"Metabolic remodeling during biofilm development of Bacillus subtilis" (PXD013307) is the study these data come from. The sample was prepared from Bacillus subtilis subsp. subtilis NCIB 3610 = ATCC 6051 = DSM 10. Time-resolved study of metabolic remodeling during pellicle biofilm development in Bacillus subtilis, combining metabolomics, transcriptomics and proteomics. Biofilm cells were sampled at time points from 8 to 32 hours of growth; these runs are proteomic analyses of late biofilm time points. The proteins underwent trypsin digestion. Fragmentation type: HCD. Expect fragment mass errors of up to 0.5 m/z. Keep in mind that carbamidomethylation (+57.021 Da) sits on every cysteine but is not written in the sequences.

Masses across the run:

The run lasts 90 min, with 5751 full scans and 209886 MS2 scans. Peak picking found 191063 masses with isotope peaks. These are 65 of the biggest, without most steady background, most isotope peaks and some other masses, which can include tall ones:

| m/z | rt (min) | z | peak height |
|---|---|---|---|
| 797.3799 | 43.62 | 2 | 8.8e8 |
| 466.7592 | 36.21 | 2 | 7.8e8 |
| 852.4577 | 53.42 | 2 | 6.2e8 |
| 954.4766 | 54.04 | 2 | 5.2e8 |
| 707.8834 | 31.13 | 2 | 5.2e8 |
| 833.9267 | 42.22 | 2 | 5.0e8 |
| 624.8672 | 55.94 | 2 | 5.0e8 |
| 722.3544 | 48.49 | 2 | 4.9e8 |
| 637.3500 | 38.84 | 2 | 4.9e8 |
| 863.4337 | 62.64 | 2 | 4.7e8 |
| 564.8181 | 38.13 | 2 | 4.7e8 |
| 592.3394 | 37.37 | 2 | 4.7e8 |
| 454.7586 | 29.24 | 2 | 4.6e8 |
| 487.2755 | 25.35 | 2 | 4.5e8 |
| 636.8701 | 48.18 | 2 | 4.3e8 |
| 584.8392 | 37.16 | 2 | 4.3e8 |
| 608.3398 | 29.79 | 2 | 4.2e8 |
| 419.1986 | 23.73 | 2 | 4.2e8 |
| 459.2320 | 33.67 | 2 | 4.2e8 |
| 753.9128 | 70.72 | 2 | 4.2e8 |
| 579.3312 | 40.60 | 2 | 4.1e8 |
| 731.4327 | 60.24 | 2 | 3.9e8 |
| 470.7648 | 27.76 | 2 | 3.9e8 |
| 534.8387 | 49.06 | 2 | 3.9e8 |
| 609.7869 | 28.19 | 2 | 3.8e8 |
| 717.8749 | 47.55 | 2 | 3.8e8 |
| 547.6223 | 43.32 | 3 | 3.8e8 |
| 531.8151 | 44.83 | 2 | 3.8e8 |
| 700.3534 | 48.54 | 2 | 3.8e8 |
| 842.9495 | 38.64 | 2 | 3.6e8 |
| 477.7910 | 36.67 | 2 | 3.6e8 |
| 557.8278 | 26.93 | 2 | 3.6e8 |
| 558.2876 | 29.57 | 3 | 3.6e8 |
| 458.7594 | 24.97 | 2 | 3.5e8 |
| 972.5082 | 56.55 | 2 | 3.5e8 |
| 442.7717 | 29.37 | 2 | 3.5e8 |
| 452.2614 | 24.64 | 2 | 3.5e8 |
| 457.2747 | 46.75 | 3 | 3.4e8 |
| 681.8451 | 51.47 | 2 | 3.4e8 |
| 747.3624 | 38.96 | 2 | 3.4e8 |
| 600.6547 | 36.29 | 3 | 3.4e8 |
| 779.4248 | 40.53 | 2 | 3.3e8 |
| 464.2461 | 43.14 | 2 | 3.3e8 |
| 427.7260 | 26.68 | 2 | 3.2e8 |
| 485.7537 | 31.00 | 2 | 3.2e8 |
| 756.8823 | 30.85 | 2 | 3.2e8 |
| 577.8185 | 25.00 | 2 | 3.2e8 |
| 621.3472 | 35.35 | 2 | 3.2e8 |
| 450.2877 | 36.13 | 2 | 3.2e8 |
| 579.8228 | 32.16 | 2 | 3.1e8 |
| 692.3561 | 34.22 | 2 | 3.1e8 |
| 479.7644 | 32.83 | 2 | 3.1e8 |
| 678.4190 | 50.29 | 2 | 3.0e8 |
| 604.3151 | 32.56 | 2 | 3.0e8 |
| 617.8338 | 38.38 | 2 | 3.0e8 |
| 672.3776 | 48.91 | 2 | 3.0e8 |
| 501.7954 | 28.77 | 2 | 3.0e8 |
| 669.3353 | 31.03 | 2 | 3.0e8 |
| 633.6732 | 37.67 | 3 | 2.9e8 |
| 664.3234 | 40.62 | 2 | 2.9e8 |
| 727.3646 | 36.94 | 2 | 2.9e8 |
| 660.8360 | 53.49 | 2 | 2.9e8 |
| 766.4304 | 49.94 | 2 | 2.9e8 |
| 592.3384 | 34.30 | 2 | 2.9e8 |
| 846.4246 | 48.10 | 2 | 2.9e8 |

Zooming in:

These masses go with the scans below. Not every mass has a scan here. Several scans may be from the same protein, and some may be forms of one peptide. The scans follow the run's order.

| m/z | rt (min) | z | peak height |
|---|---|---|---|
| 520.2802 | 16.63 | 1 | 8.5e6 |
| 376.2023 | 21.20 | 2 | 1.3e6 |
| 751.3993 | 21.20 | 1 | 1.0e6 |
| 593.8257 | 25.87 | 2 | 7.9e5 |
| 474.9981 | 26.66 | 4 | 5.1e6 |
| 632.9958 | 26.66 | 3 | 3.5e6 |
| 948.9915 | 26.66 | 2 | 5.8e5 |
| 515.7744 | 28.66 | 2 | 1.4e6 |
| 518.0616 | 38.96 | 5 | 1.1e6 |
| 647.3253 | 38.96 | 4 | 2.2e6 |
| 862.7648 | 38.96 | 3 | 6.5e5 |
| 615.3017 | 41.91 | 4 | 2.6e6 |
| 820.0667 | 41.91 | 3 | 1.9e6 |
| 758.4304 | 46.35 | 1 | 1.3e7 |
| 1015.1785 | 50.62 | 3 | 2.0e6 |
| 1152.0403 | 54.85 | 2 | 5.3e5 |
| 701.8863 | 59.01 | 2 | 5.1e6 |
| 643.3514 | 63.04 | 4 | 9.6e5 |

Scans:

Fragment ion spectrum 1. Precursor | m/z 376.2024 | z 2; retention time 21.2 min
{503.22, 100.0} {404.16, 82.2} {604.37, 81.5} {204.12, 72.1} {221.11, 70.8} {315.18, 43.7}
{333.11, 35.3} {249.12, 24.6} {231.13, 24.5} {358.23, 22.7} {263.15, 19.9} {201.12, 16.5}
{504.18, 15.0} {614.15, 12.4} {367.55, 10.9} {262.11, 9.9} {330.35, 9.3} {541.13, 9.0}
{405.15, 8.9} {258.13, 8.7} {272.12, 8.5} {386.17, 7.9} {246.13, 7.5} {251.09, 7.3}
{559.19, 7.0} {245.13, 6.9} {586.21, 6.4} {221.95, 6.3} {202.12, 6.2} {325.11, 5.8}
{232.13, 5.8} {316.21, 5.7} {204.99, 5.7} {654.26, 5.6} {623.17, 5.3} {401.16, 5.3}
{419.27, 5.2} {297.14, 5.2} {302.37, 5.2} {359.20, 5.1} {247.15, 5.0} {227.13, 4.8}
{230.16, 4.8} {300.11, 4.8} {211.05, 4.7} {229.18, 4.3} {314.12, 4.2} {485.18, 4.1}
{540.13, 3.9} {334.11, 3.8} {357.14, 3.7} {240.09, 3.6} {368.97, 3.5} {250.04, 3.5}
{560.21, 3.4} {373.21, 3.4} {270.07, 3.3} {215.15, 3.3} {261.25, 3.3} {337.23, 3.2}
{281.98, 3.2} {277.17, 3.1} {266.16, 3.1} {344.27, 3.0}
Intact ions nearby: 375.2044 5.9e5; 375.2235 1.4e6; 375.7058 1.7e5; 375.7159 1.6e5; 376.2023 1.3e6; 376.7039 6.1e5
Ion assignments:
  204.12 y2
  221.11 a2
  231.13 b2-H2O
  249.12 b2
  315.18 y3-H2O
  333.11 y3
  386.17 y4-H2O
  401.16 b4-H2O
  404.16 y4
  405.15 y4 isotope
  419.27 b4
  503.22 y5
  504.18 y5 isotope
  604.37 y6
Match: FTVAEGK
Probability correct: 99%
Source protein: 2',3'-cyclic-nucleotide 2'-phosphodiesterase (ymdB, O31775)

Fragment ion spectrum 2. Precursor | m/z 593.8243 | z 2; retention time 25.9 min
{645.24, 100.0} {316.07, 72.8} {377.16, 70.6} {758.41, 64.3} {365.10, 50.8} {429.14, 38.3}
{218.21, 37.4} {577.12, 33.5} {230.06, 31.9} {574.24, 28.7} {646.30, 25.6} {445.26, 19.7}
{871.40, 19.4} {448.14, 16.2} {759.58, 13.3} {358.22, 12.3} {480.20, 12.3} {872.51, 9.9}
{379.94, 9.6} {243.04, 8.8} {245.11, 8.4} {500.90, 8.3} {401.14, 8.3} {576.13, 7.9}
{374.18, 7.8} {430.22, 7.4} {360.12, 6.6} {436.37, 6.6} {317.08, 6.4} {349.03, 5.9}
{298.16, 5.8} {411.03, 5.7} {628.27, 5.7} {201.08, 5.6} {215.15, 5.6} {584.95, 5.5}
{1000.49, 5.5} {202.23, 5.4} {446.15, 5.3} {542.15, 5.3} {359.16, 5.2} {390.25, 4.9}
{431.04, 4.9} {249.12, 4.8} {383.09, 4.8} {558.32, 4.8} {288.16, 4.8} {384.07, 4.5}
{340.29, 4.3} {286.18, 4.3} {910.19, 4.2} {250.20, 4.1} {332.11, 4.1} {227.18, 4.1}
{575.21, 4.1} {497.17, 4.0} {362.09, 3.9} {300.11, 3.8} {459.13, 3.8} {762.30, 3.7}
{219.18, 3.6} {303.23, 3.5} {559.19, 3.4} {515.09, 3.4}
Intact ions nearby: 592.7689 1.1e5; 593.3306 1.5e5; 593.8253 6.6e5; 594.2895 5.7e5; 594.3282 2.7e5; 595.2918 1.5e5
Ion assignments:
  286.18 y2-NH3
  303.23 y2
  316.07 b3
  374.18 y3
  379.94 y7(2+)
  401.14 a4
  411.03 b4-H2O
  429.14 b4
  430.22 b4 isotope
  445.26 y4
  446.15 y4 isotope
  500.90 y9(2+)
  542.15 b5
  558.32 y10(2+)
  574.24 y5
  575.21 y5 isotope
  628.27 y6-NH3
  645.24 y6
  646.30 y6 isotope
  758.41 y7
  759.58 y7 isotope
  871.40 y8
  872.51 y8 isotope
  1000.49 y9
Match: ADELIAEAAKR
Probability correct: 99%
Source protein: 2',3'-cyclic-nucleotide 2'-phosphodiesterase (ymdB, O31775)

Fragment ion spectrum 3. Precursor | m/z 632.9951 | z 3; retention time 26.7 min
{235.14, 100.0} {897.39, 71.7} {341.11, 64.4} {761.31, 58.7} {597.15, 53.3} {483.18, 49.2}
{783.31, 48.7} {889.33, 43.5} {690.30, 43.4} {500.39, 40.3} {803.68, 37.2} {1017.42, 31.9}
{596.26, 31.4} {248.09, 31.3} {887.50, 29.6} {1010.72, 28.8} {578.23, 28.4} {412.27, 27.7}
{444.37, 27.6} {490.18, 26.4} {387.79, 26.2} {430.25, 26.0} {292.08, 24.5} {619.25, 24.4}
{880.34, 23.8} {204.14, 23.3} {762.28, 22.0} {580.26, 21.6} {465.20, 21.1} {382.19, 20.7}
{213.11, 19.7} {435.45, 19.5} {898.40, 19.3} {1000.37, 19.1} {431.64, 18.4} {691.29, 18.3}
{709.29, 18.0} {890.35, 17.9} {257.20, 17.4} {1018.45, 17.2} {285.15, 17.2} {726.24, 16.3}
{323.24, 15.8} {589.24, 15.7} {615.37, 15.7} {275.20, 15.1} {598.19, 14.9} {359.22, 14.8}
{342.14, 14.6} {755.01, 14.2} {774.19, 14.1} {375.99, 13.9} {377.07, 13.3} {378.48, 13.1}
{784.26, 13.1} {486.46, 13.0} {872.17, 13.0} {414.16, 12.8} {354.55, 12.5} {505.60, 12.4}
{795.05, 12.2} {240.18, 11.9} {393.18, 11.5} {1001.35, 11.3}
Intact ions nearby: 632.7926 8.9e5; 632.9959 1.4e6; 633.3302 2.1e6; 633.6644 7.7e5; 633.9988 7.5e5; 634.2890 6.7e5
Ion assignments:
  204.14 y2
  292.08 b2
  341.11 y3
  387.79 b6(2+)
  412.27 y4
  444.37 b7(2+)
  465.20 y5-H2O
  483.18 y5
  505.60 y10(2+)
  580.26 y6-NH3
  597.15 y6
  598.19 y6 isotope
  709.29 y7-NH3
  726.24 y7
  755.01 y14(2+)
  783.31 y8
  784.26 y8 isotope
  803.68 y15(2+)
  880.34 y9-NH3
  887.50 b7
  897.39 y9
  898.40 y9 isotope
Match: YKPHFTIINGENAAHGK
Probability correct: 99%
Source protein: 2',3'-cyclic-nucleotide 2'-phosphodiesterase (ymdB, O31775)

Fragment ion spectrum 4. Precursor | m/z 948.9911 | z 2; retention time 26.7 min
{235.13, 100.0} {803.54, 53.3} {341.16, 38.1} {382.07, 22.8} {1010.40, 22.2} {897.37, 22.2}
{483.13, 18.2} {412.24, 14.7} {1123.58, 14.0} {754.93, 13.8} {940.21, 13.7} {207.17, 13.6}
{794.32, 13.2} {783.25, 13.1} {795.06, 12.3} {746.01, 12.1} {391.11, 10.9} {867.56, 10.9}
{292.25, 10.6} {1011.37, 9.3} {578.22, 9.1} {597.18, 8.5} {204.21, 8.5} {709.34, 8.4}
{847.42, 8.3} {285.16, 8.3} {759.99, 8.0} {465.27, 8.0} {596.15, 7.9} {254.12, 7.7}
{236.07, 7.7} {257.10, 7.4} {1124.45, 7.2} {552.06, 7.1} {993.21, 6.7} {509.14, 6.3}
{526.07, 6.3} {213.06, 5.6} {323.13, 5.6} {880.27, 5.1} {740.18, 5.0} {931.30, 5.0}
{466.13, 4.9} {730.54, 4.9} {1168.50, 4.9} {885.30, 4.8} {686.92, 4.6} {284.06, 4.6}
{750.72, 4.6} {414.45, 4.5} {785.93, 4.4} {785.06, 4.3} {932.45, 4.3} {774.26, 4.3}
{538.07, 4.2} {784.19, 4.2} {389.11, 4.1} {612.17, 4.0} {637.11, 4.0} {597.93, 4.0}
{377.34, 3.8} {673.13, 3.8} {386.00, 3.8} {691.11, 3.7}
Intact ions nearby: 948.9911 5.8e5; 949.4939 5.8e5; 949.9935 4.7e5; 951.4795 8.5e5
The same neutral mass as scan 3, at another charge and at about the same time. The peaks in common include scan 3's y3, y4, y5, y6, y8, y9, y14(2+) and y15(2+).
Ion assignments:
  204.21 y2
  292.25 b2
  323.13 y3-H2O
  341.16 y3
  389.11 b3
  412.24 y4
  465.27 y5-H2O
  483.13 y5
  509.14 b4-NH3
  526.07 b4
  597.18 y6
  673.13 b5
  709.34 y7-NH3
  746.01 y14-H2O(2+)
  754.93 y14(2+)
  774.26 b6
  783.25 y8
  784.19 y8 isotope
  803.54 y15(2+)
  847.42 b15(2+)
  867.56 y16(2+)
  880.27 y9-NH3
  897.37 y9
  940.21 p-H2O(2+)
  1010.40 y10
  1011.37 y10 isotope
  1123.58 y11
  1124.45 y11 isotope
Match: YKPHFTIINGENAAHGK
Probability correct: 99%
Source protein: 2',3'-cyclic-nucleotide 2'-phosphodiesterase (ymdB, O31775)

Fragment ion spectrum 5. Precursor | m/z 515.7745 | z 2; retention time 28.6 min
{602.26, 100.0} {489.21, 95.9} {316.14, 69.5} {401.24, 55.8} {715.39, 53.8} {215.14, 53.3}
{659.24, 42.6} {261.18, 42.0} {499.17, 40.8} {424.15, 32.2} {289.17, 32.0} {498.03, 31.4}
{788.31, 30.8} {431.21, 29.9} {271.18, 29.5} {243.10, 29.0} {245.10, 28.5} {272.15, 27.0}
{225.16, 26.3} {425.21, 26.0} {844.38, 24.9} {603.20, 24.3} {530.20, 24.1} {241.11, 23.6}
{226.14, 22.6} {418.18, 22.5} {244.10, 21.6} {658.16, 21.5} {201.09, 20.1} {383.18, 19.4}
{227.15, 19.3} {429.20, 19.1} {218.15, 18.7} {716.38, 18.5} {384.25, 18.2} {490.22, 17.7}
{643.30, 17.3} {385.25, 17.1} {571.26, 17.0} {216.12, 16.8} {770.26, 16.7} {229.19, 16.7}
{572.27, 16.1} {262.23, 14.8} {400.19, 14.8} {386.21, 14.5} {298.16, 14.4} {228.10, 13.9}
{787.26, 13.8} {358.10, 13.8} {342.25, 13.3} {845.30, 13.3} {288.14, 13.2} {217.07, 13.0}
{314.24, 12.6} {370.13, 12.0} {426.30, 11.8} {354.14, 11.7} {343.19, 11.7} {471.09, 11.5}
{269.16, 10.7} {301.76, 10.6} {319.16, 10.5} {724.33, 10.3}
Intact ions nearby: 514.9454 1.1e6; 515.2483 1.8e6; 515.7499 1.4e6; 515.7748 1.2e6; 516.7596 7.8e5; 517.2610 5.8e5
Against scan 2, the neutral mass is about 156.10 Da lighter. The peaks in common include scan 2's b3 and b4. Shifted by that mass: that scan's y3 to 218.15 (y2 here), y4 to 289.17 (y3 here), y5 to 418.18 (y4 here), y6 to 489.21 (y5 here), y7 to 602.26 (y6 here).
Ion assignments:
  201.09 y2-NH3
  218.15 y2
  245.10 y5(2+)
  271.18 y3-H2O
  288.14 a3
  289.17 y3
  298.16 b3-H2O
  301.76 y6(2+)
  316.14 b3
  400.19 y4-H2O
  418.18 y4
  429.20 b4
  489.21 y5
  490.22 y5 isotope
  602.26 y6
  603.20 y6 isotope
  715.39 y7
  716.38 y7 isotope
  724.33 b7-H2O
  844.38 y8
  845.30 y8 isotope
Match: ADELIAEAAK
Probability correct: 99%
Source protein: 2',3'-cyclic-nucleotide 2'-phosphodiesterase (ymdB, O31775)

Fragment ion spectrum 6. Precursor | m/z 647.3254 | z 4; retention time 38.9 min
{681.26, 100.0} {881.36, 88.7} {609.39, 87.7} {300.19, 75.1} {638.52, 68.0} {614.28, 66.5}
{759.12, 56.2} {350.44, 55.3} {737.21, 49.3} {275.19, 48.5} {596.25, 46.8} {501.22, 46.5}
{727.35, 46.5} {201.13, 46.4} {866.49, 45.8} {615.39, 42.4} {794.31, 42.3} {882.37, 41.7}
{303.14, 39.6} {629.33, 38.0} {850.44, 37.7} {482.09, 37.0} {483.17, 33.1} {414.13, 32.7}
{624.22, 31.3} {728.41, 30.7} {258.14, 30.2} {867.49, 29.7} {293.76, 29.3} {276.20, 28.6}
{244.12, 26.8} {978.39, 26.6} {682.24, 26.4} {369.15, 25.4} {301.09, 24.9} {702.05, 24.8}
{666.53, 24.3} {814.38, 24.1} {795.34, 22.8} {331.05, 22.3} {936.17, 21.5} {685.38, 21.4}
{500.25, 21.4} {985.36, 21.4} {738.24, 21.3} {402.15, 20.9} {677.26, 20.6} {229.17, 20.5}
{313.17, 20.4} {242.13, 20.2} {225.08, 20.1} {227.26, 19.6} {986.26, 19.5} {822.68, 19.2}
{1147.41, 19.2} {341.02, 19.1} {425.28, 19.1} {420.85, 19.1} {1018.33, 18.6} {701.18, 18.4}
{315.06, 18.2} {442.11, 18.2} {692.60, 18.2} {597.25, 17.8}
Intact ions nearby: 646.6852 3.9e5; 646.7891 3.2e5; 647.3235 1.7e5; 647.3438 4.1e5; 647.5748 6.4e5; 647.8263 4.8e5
Ion assignments:
  275.19 y2
  414.13 b3
  501.22 b4
  596.25 b5-H2O
  597.25 b5-H2O isotope
  609.39 y10(2+)
  614.28 b5
  677.26 y5
  685.38 b13(2+)
  701.18 y12(2+)
  727.35 b6
  759.12 y13(2+)
  794.31 y14(2+)
  814.38 y6
  866.49 y16(2+)
  985.36 y8
Match: IYHSLIQSGADAITMGNHTWDKK
Probability correct: 99%
Source protein: 2',3'-cyclic-nucleotide 2'-phosphodiesterase (ymdB, O31775)

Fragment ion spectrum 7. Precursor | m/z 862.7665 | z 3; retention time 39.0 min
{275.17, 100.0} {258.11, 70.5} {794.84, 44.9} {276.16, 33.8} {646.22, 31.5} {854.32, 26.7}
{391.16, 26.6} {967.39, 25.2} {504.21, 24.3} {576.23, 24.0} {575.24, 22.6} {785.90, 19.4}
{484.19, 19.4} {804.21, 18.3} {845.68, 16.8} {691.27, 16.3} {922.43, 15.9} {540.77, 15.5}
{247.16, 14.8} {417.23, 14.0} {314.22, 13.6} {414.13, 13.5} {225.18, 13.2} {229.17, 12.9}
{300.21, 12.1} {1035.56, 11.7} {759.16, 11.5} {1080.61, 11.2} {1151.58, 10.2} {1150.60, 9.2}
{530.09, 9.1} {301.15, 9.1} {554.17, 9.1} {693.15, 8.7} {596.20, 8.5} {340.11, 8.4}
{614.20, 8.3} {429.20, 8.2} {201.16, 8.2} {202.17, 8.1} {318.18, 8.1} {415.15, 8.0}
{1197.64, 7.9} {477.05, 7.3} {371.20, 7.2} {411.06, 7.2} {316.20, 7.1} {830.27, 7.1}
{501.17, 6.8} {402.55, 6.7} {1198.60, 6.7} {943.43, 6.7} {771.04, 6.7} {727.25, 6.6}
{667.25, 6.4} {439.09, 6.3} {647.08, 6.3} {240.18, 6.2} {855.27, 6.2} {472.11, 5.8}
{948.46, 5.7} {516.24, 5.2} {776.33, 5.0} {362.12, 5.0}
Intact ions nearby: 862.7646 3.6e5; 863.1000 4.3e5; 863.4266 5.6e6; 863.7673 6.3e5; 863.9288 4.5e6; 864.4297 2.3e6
The same neutral mass as scan 6, at another charge and at about the same time. Recurring here: that scan's b3, b4, b5, y2 and y13(2+).
Ion assignments:
  258.11 y2-NH3
  275.17 y2
  414.13 b3
  501.17 b4
  530.09 y14(3+)
  576.23 y4
  596.20 b5-H2O
  614.20 b5
  759.16 y13(2+)
  794.84 y14(2+)
  967.39 y8-H2O
Match: IYHSLIQSGADAITMGNHTWDKK
Probability correct: 99%
Source protein: 2',3'-cyclic-nucleotide 2'-phosphodiesterase (ymdB, O31775)

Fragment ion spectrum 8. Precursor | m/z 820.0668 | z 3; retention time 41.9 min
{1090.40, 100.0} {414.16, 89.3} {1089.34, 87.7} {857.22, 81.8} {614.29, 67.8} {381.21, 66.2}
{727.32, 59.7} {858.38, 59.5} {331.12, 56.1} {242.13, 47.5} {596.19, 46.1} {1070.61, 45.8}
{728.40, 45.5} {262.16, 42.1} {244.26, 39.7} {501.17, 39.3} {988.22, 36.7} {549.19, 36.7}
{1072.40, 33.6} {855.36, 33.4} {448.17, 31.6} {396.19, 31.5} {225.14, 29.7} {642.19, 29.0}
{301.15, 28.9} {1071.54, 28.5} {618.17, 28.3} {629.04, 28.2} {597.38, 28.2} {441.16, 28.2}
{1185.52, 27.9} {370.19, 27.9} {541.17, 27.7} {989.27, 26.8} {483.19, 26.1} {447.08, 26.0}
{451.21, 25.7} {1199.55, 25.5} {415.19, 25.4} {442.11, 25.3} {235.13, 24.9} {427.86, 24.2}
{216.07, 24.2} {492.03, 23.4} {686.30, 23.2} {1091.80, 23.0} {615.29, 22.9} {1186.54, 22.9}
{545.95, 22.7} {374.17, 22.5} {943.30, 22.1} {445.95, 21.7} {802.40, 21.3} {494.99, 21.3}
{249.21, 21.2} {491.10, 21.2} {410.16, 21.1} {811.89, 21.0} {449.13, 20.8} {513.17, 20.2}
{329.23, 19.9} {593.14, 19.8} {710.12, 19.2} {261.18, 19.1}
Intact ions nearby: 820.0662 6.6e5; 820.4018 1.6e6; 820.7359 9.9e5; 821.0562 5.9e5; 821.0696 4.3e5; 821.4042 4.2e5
Against scan 6, the neutral mass is about 128.09 Da lighter. The peaks in common include that scan's b3, b4, b5 and b6. Shifted by that mass, divided by the ion's charge: that scan's y5 to 549.19 (y4 here), y6 to 686.30 (y5 here), y8 to 857.22 (y7 here), y16(2+) to 802.40 (y15(2+) here).
Ion assignments:
  262.16 y2
  414.16 b3
  415.19 b3 isotope
  448.17 y3
  483.19 b4-H2O
  501.17 b4
  549.19 y4
  593.14 b11(2+)
  614.29 b5
  615.29 b5 isotope
  629.04 b12(2+)
  686.30 y5
  727.32 b6
  802.40 y15(2+)
  855.36 b7
  857.22 y7
  988.22 y8
  989.27 y8 isotope
  1070.61 b10
  1071.54 b10 isotope
  1072.40 y9-NH3
  1089.34 y9
  1091.80 y20(2+)
  1185.52 b11
  1186.54 b11 isotope
Match: IYHSLIQSGADAITMGNHTWDK
Probability correct: 99%
Source protein: 2',3'-cyclic-nucleotide 2'-phosphodiesterase (ymdB, O31775)

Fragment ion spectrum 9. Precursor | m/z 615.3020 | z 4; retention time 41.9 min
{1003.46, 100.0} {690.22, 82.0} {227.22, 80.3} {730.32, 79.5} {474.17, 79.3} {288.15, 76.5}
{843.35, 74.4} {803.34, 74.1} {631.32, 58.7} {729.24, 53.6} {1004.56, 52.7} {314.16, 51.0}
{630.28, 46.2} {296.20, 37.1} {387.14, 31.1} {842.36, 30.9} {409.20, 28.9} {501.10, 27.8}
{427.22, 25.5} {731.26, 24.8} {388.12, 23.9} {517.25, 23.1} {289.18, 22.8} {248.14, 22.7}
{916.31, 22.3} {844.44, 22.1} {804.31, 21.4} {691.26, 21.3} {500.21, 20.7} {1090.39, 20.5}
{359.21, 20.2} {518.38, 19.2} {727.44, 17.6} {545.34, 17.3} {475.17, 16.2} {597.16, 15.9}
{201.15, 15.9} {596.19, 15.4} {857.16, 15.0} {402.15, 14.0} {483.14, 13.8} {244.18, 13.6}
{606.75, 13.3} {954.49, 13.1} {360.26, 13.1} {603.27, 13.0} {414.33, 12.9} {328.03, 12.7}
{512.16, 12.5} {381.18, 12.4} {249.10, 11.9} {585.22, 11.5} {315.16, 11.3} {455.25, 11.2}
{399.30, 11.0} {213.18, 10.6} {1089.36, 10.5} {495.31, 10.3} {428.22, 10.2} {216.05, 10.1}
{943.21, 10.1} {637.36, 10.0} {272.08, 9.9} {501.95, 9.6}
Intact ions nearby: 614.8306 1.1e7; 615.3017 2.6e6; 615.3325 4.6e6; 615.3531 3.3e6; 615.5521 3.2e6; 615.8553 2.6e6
Same neutral mass as scan 8, in a different charge state and at about the same time. Shared peaks include scan 8's b3, b4, b6 and y9.
Ion assignments:
  244.18 y2-H2O
  414.33 b3
  483.14 b4-H2O
  501.10 b4
  501.95 b4 isotope
  545.34 y9(2+)
  727.44 b6
  730.32 y13(2+)
  1089.36 y9
Match: IYHSLIQSGADAITMGNHTWDK
Probability correct: 90%
Source protein: 2',3'-cyclic-nucleotide 2'-phosphodiesterase (ymdB, O31775)

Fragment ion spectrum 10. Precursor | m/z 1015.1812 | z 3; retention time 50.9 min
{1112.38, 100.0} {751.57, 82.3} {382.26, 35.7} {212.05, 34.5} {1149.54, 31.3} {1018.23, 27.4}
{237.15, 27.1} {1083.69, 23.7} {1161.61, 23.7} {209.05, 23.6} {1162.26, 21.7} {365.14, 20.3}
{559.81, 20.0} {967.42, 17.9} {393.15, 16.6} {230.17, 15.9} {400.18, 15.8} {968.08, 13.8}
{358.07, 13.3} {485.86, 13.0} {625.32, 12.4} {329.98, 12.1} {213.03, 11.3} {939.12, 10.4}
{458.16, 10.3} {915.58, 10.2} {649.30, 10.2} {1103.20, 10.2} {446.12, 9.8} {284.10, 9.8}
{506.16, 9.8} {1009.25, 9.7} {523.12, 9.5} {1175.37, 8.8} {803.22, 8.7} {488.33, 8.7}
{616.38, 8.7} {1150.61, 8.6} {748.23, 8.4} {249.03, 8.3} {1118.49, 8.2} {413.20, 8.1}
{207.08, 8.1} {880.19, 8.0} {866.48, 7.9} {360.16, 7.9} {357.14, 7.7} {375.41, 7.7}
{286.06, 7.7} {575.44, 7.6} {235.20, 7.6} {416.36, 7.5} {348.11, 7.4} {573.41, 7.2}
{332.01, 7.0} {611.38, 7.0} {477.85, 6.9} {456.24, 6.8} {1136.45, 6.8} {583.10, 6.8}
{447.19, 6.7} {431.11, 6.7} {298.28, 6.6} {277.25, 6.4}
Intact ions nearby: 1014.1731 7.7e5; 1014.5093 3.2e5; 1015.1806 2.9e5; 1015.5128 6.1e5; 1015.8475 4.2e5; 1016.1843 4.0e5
Ion assignments:
  212.05 b3-H2O
  230.17 b3
  365.14 a4
  393.15 b4
  416.36 y3
  506.16 b5
  751.57 y13(2+)
  915.58 y7
  939.12 y16(2+) or y25(3+)
  967.42 y17(2+)
  1018.23 y18(2+)
  1083.69 y19(2+)
  1103.20 y20-H2O(2+)
  1112.38 y20(2+)
  1149.54 b12-H2O
  1150.61 b12-H2O isotope
  1161.61 y9 or y21(2+)
Match: GTAYITDVGMTGPYDGILGMDRETIIKR
Probability correct: 90%
Source protein: 2',3'-cyclic-nucleotide 2'-phosphodiesterase (ymdB, O31775)

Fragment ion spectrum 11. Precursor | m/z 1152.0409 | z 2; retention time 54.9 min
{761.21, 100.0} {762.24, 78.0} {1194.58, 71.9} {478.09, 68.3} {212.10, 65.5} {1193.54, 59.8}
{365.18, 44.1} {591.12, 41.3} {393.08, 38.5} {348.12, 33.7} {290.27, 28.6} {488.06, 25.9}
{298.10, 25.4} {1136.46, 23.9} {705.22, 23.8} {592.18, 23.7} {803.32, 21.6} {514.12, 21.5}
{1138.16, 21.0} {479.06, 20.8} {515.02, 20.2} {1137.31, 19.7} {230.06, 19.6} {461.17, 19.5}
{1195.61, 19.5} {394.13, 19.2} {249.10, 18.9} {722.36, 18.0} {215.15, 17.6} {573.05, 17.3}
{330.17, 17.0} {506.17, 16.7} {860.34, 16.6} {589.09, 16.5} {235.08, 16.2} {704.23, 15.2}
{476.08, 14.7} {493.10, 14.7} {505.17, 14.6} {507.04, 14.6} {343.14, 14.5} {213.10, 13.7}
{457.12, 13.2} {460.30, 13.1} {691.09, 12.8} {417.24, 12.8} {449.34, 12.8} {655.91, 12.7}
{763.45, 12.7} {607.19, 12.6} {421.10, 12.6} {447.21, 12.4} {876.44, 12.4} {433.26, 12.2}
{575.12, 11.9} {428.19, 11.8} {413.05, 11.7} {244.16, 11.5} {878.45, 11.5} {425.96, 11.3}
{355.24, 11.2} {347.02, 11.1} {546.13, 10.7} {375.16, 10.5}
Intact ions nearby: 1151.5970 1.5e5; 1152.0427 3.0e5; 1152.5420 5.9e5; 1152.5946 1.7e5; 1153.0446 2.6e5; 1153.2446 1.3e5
Relative to scan 10, this peptide measures about 740.45 Da lighter. Shared peaks include scan 10's b3, b4 and b5.
Ion assignments:
  212.10 b3-H2O
  230.06 b3
  365.18 a4
  375.16 b4-H2O
  393.08 b4
  421.10 y3
  478.09 y4
  479.06 y4 isotope
  506.17 b5
  591.12 y5
  607.19 b6
  704.23 b7-H2O or y6
  722.36 b7
  761.21 y7
  803.32 b8-H2O
  860.34 b9-H2O
  876.44 y8
  878.45 b9
  1136.46 y10
  1137.31 y10 isotope
  1193.54 y11
Match: GTAYITDVGMTGPYDGILGMDR
Probability correct: 99%
Source protein: 2',3'-cyclic-nucleotide 2'-phosphodiesterase (ymdB, O31775)

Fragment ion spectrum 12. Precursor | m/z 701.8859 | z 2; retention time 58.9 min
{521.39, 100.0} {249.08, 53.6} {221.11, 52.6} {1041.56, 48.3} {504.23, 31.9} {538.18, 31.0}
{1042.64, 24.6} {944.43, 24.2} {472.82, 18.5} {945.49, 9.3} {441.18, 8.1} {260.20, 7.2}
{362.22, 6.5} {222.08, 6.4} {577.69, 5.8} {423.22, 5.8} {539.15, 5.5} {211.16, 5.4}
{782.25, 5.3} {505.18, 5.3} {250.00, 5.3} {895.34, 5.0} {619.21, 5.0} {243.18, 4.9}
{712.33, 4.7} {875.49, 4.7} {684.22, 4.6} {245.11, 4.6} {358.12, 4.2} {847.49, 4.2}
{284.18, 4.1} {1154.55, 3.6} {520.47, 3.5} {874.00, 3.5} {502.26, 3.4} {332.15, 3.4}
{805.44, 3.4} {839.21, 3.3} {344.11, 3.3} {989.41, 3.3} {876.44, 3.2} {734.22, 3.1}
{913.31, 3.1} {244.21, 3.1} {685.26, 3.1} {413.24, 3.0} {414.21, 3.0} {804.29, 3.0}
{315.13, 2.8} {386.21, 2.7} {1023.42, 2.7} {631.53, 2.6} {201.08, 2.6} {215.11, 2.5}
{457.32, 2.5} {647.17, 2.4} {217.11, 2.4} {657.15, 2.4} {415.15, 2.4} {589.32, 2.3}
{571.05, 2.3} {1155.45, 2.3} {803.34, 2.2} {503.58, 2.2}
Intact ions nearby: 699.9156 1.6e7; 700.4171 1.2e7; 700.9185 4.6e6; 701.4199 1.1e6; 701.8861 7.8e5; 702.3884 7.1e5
Ion assignments:
  221.11 a2
  243.18 y2-NH3
  249.08 b2
  260.20 y2
  344.11 b3-H2O
  362.22 b3
  441.18 b4-H2O
  472.82 y8(2+)
  504.23 y4
  505.18 y4 isotope
  521.39 y9(2+)
  538.18 b5-H2O
  539.15 b5-H2O isotope
  619.21 y5
  847.49 y7
  944.43 y8
  945.49 y8 isotope
  1023.42 y9-H2O
  1041.56 y9
  1042.64 y9 isotope
  1154.55 y10
  1155.45 y10 isotope
Match: TFLPPLDDPFLK
Probability correct: 99%
Source protein: 2',3'-cyclic-nucleotide 2'-phosphodiesterase (ymdB, O31775)

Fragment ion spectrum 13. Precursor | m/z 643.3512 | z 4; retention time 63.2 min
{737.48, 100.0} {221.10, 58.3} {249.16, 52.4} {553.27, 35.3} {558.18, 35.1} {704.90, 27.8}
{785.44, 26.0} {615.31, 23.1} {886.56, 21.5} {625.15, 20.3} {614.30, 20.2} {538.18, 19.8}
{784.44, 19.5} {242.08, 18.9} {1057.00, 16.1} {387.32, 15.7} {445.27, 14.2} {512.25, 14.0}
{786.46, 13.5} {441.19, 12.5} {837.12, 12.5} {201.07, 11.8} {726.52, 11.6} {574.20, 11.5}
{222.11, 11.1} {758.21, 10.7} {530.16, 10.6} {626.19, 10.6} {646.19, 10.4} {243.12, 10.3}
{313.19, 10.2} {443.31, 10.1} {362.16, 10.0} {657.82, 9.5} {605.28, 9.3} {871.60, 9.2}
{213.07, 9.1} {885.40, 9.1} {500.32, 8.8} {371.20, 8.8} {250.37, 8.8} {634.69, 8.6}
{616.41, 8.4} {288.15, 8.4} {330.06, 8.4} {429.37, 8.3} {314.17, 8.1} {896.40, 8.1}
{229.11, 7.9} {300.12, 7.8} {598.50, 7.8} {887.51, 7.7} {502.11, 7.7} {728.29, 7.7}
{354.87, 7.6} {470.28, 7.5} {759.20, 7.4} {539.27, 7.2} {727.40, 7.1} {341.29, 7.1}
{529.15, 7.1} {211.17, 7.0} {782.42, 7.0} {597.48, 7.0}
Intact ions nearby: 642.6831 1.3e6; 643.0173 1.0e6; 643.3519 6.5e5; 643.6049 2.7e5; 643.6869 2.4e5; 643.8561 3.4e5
Relative to scan 12, the neutral mass is about 1167.62 Da heavier. Recurring here: that scan's b2 and b3. Moved by the same mass, divided by the ion's charge: scan 12's y8(2+) to 1057.00 (y19(2+) here).
Ion assignments:
  221.10 a2
  249.16 b2
  362.16 b3
  445.27 y4
  558.18 y15(3+) or y10(2+)
  574.20 y5
  657.82 y12(2+)
  704.90 y19(3+)
  728.29 b13(2+)
  737.48 y20(3+)
  784.44 b7
  871.60 y8
  1057.00 y19(2+)
Match: TFLPPLDDPFLKADELIAEAAKR
Probability correct: 99%
Source protein: 2',3'-cyclic-nucleotide 2'-phosphodiesterase (ymdB, O31775)

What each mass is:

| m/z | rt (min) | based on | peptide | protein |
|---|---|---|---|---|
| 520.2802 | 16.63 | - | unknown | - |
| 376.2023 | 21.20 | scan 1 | FTVAEGK | ymdB |
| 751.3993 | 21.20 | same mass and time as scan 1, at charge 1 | FTVAEGK | ymdB |
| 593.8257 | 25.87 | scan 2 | ADELIAEAAKR | ymdB |
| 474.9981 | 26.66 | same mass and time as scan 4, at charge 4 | YKPHFTIINGENAAHGK | ymdB |
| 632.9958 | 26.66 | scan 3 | YKPHFTIINGENAAHGK | ymdB |
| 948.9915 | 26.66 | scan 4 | YKPHFTIINGENAAHGK | ymdB |
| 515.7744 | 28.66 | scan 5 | ADELIAEAAK | ymdB |
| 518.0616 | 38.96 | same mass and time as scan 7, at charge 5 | IYHSLIQSGADAITMGNHTWDKK | ymdB |
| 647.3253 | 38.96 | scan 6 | IYHSLIQSGADAITMGNHTWDKK | ymdB |
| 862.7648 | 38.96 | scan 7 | IYHSLIQSGADAITMGNHTWDKK | ymdB |
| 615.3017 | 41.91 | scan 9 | IYHSLIQSGADAITMGNHTWDK | ymdB |
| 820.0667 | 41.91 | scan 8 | IYHSLIQSGADAITMGNHTWDK | ymdB |
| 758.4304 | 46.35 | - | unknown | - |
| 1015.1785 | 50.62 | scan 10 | GTAYITDVGMTGPYDGILGMDRETIIKR | ymdB |
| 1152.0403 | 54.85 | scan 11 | GTAYITDVGMTGPYDGILGMDR | ymdB |
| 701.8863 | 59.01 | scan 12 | TFLPPLDDPFLK | ymdB |
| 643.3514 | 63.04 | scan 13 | TFLPPLDDPFLKADELIAEAAKR | ymdB |

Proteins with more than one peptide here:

- Scans 1, 2, 3, 4, 5, 6, 7, 8, 9, 10, 11, 12 and 13: 10 peptides of 2',3'-cyclic-nucleotide 2'-phosphodiesterase (ymdB, O31775). These scans cover residues 29-45, 51-73, 119-141, 189-216 and 225-231 of its 264 residues.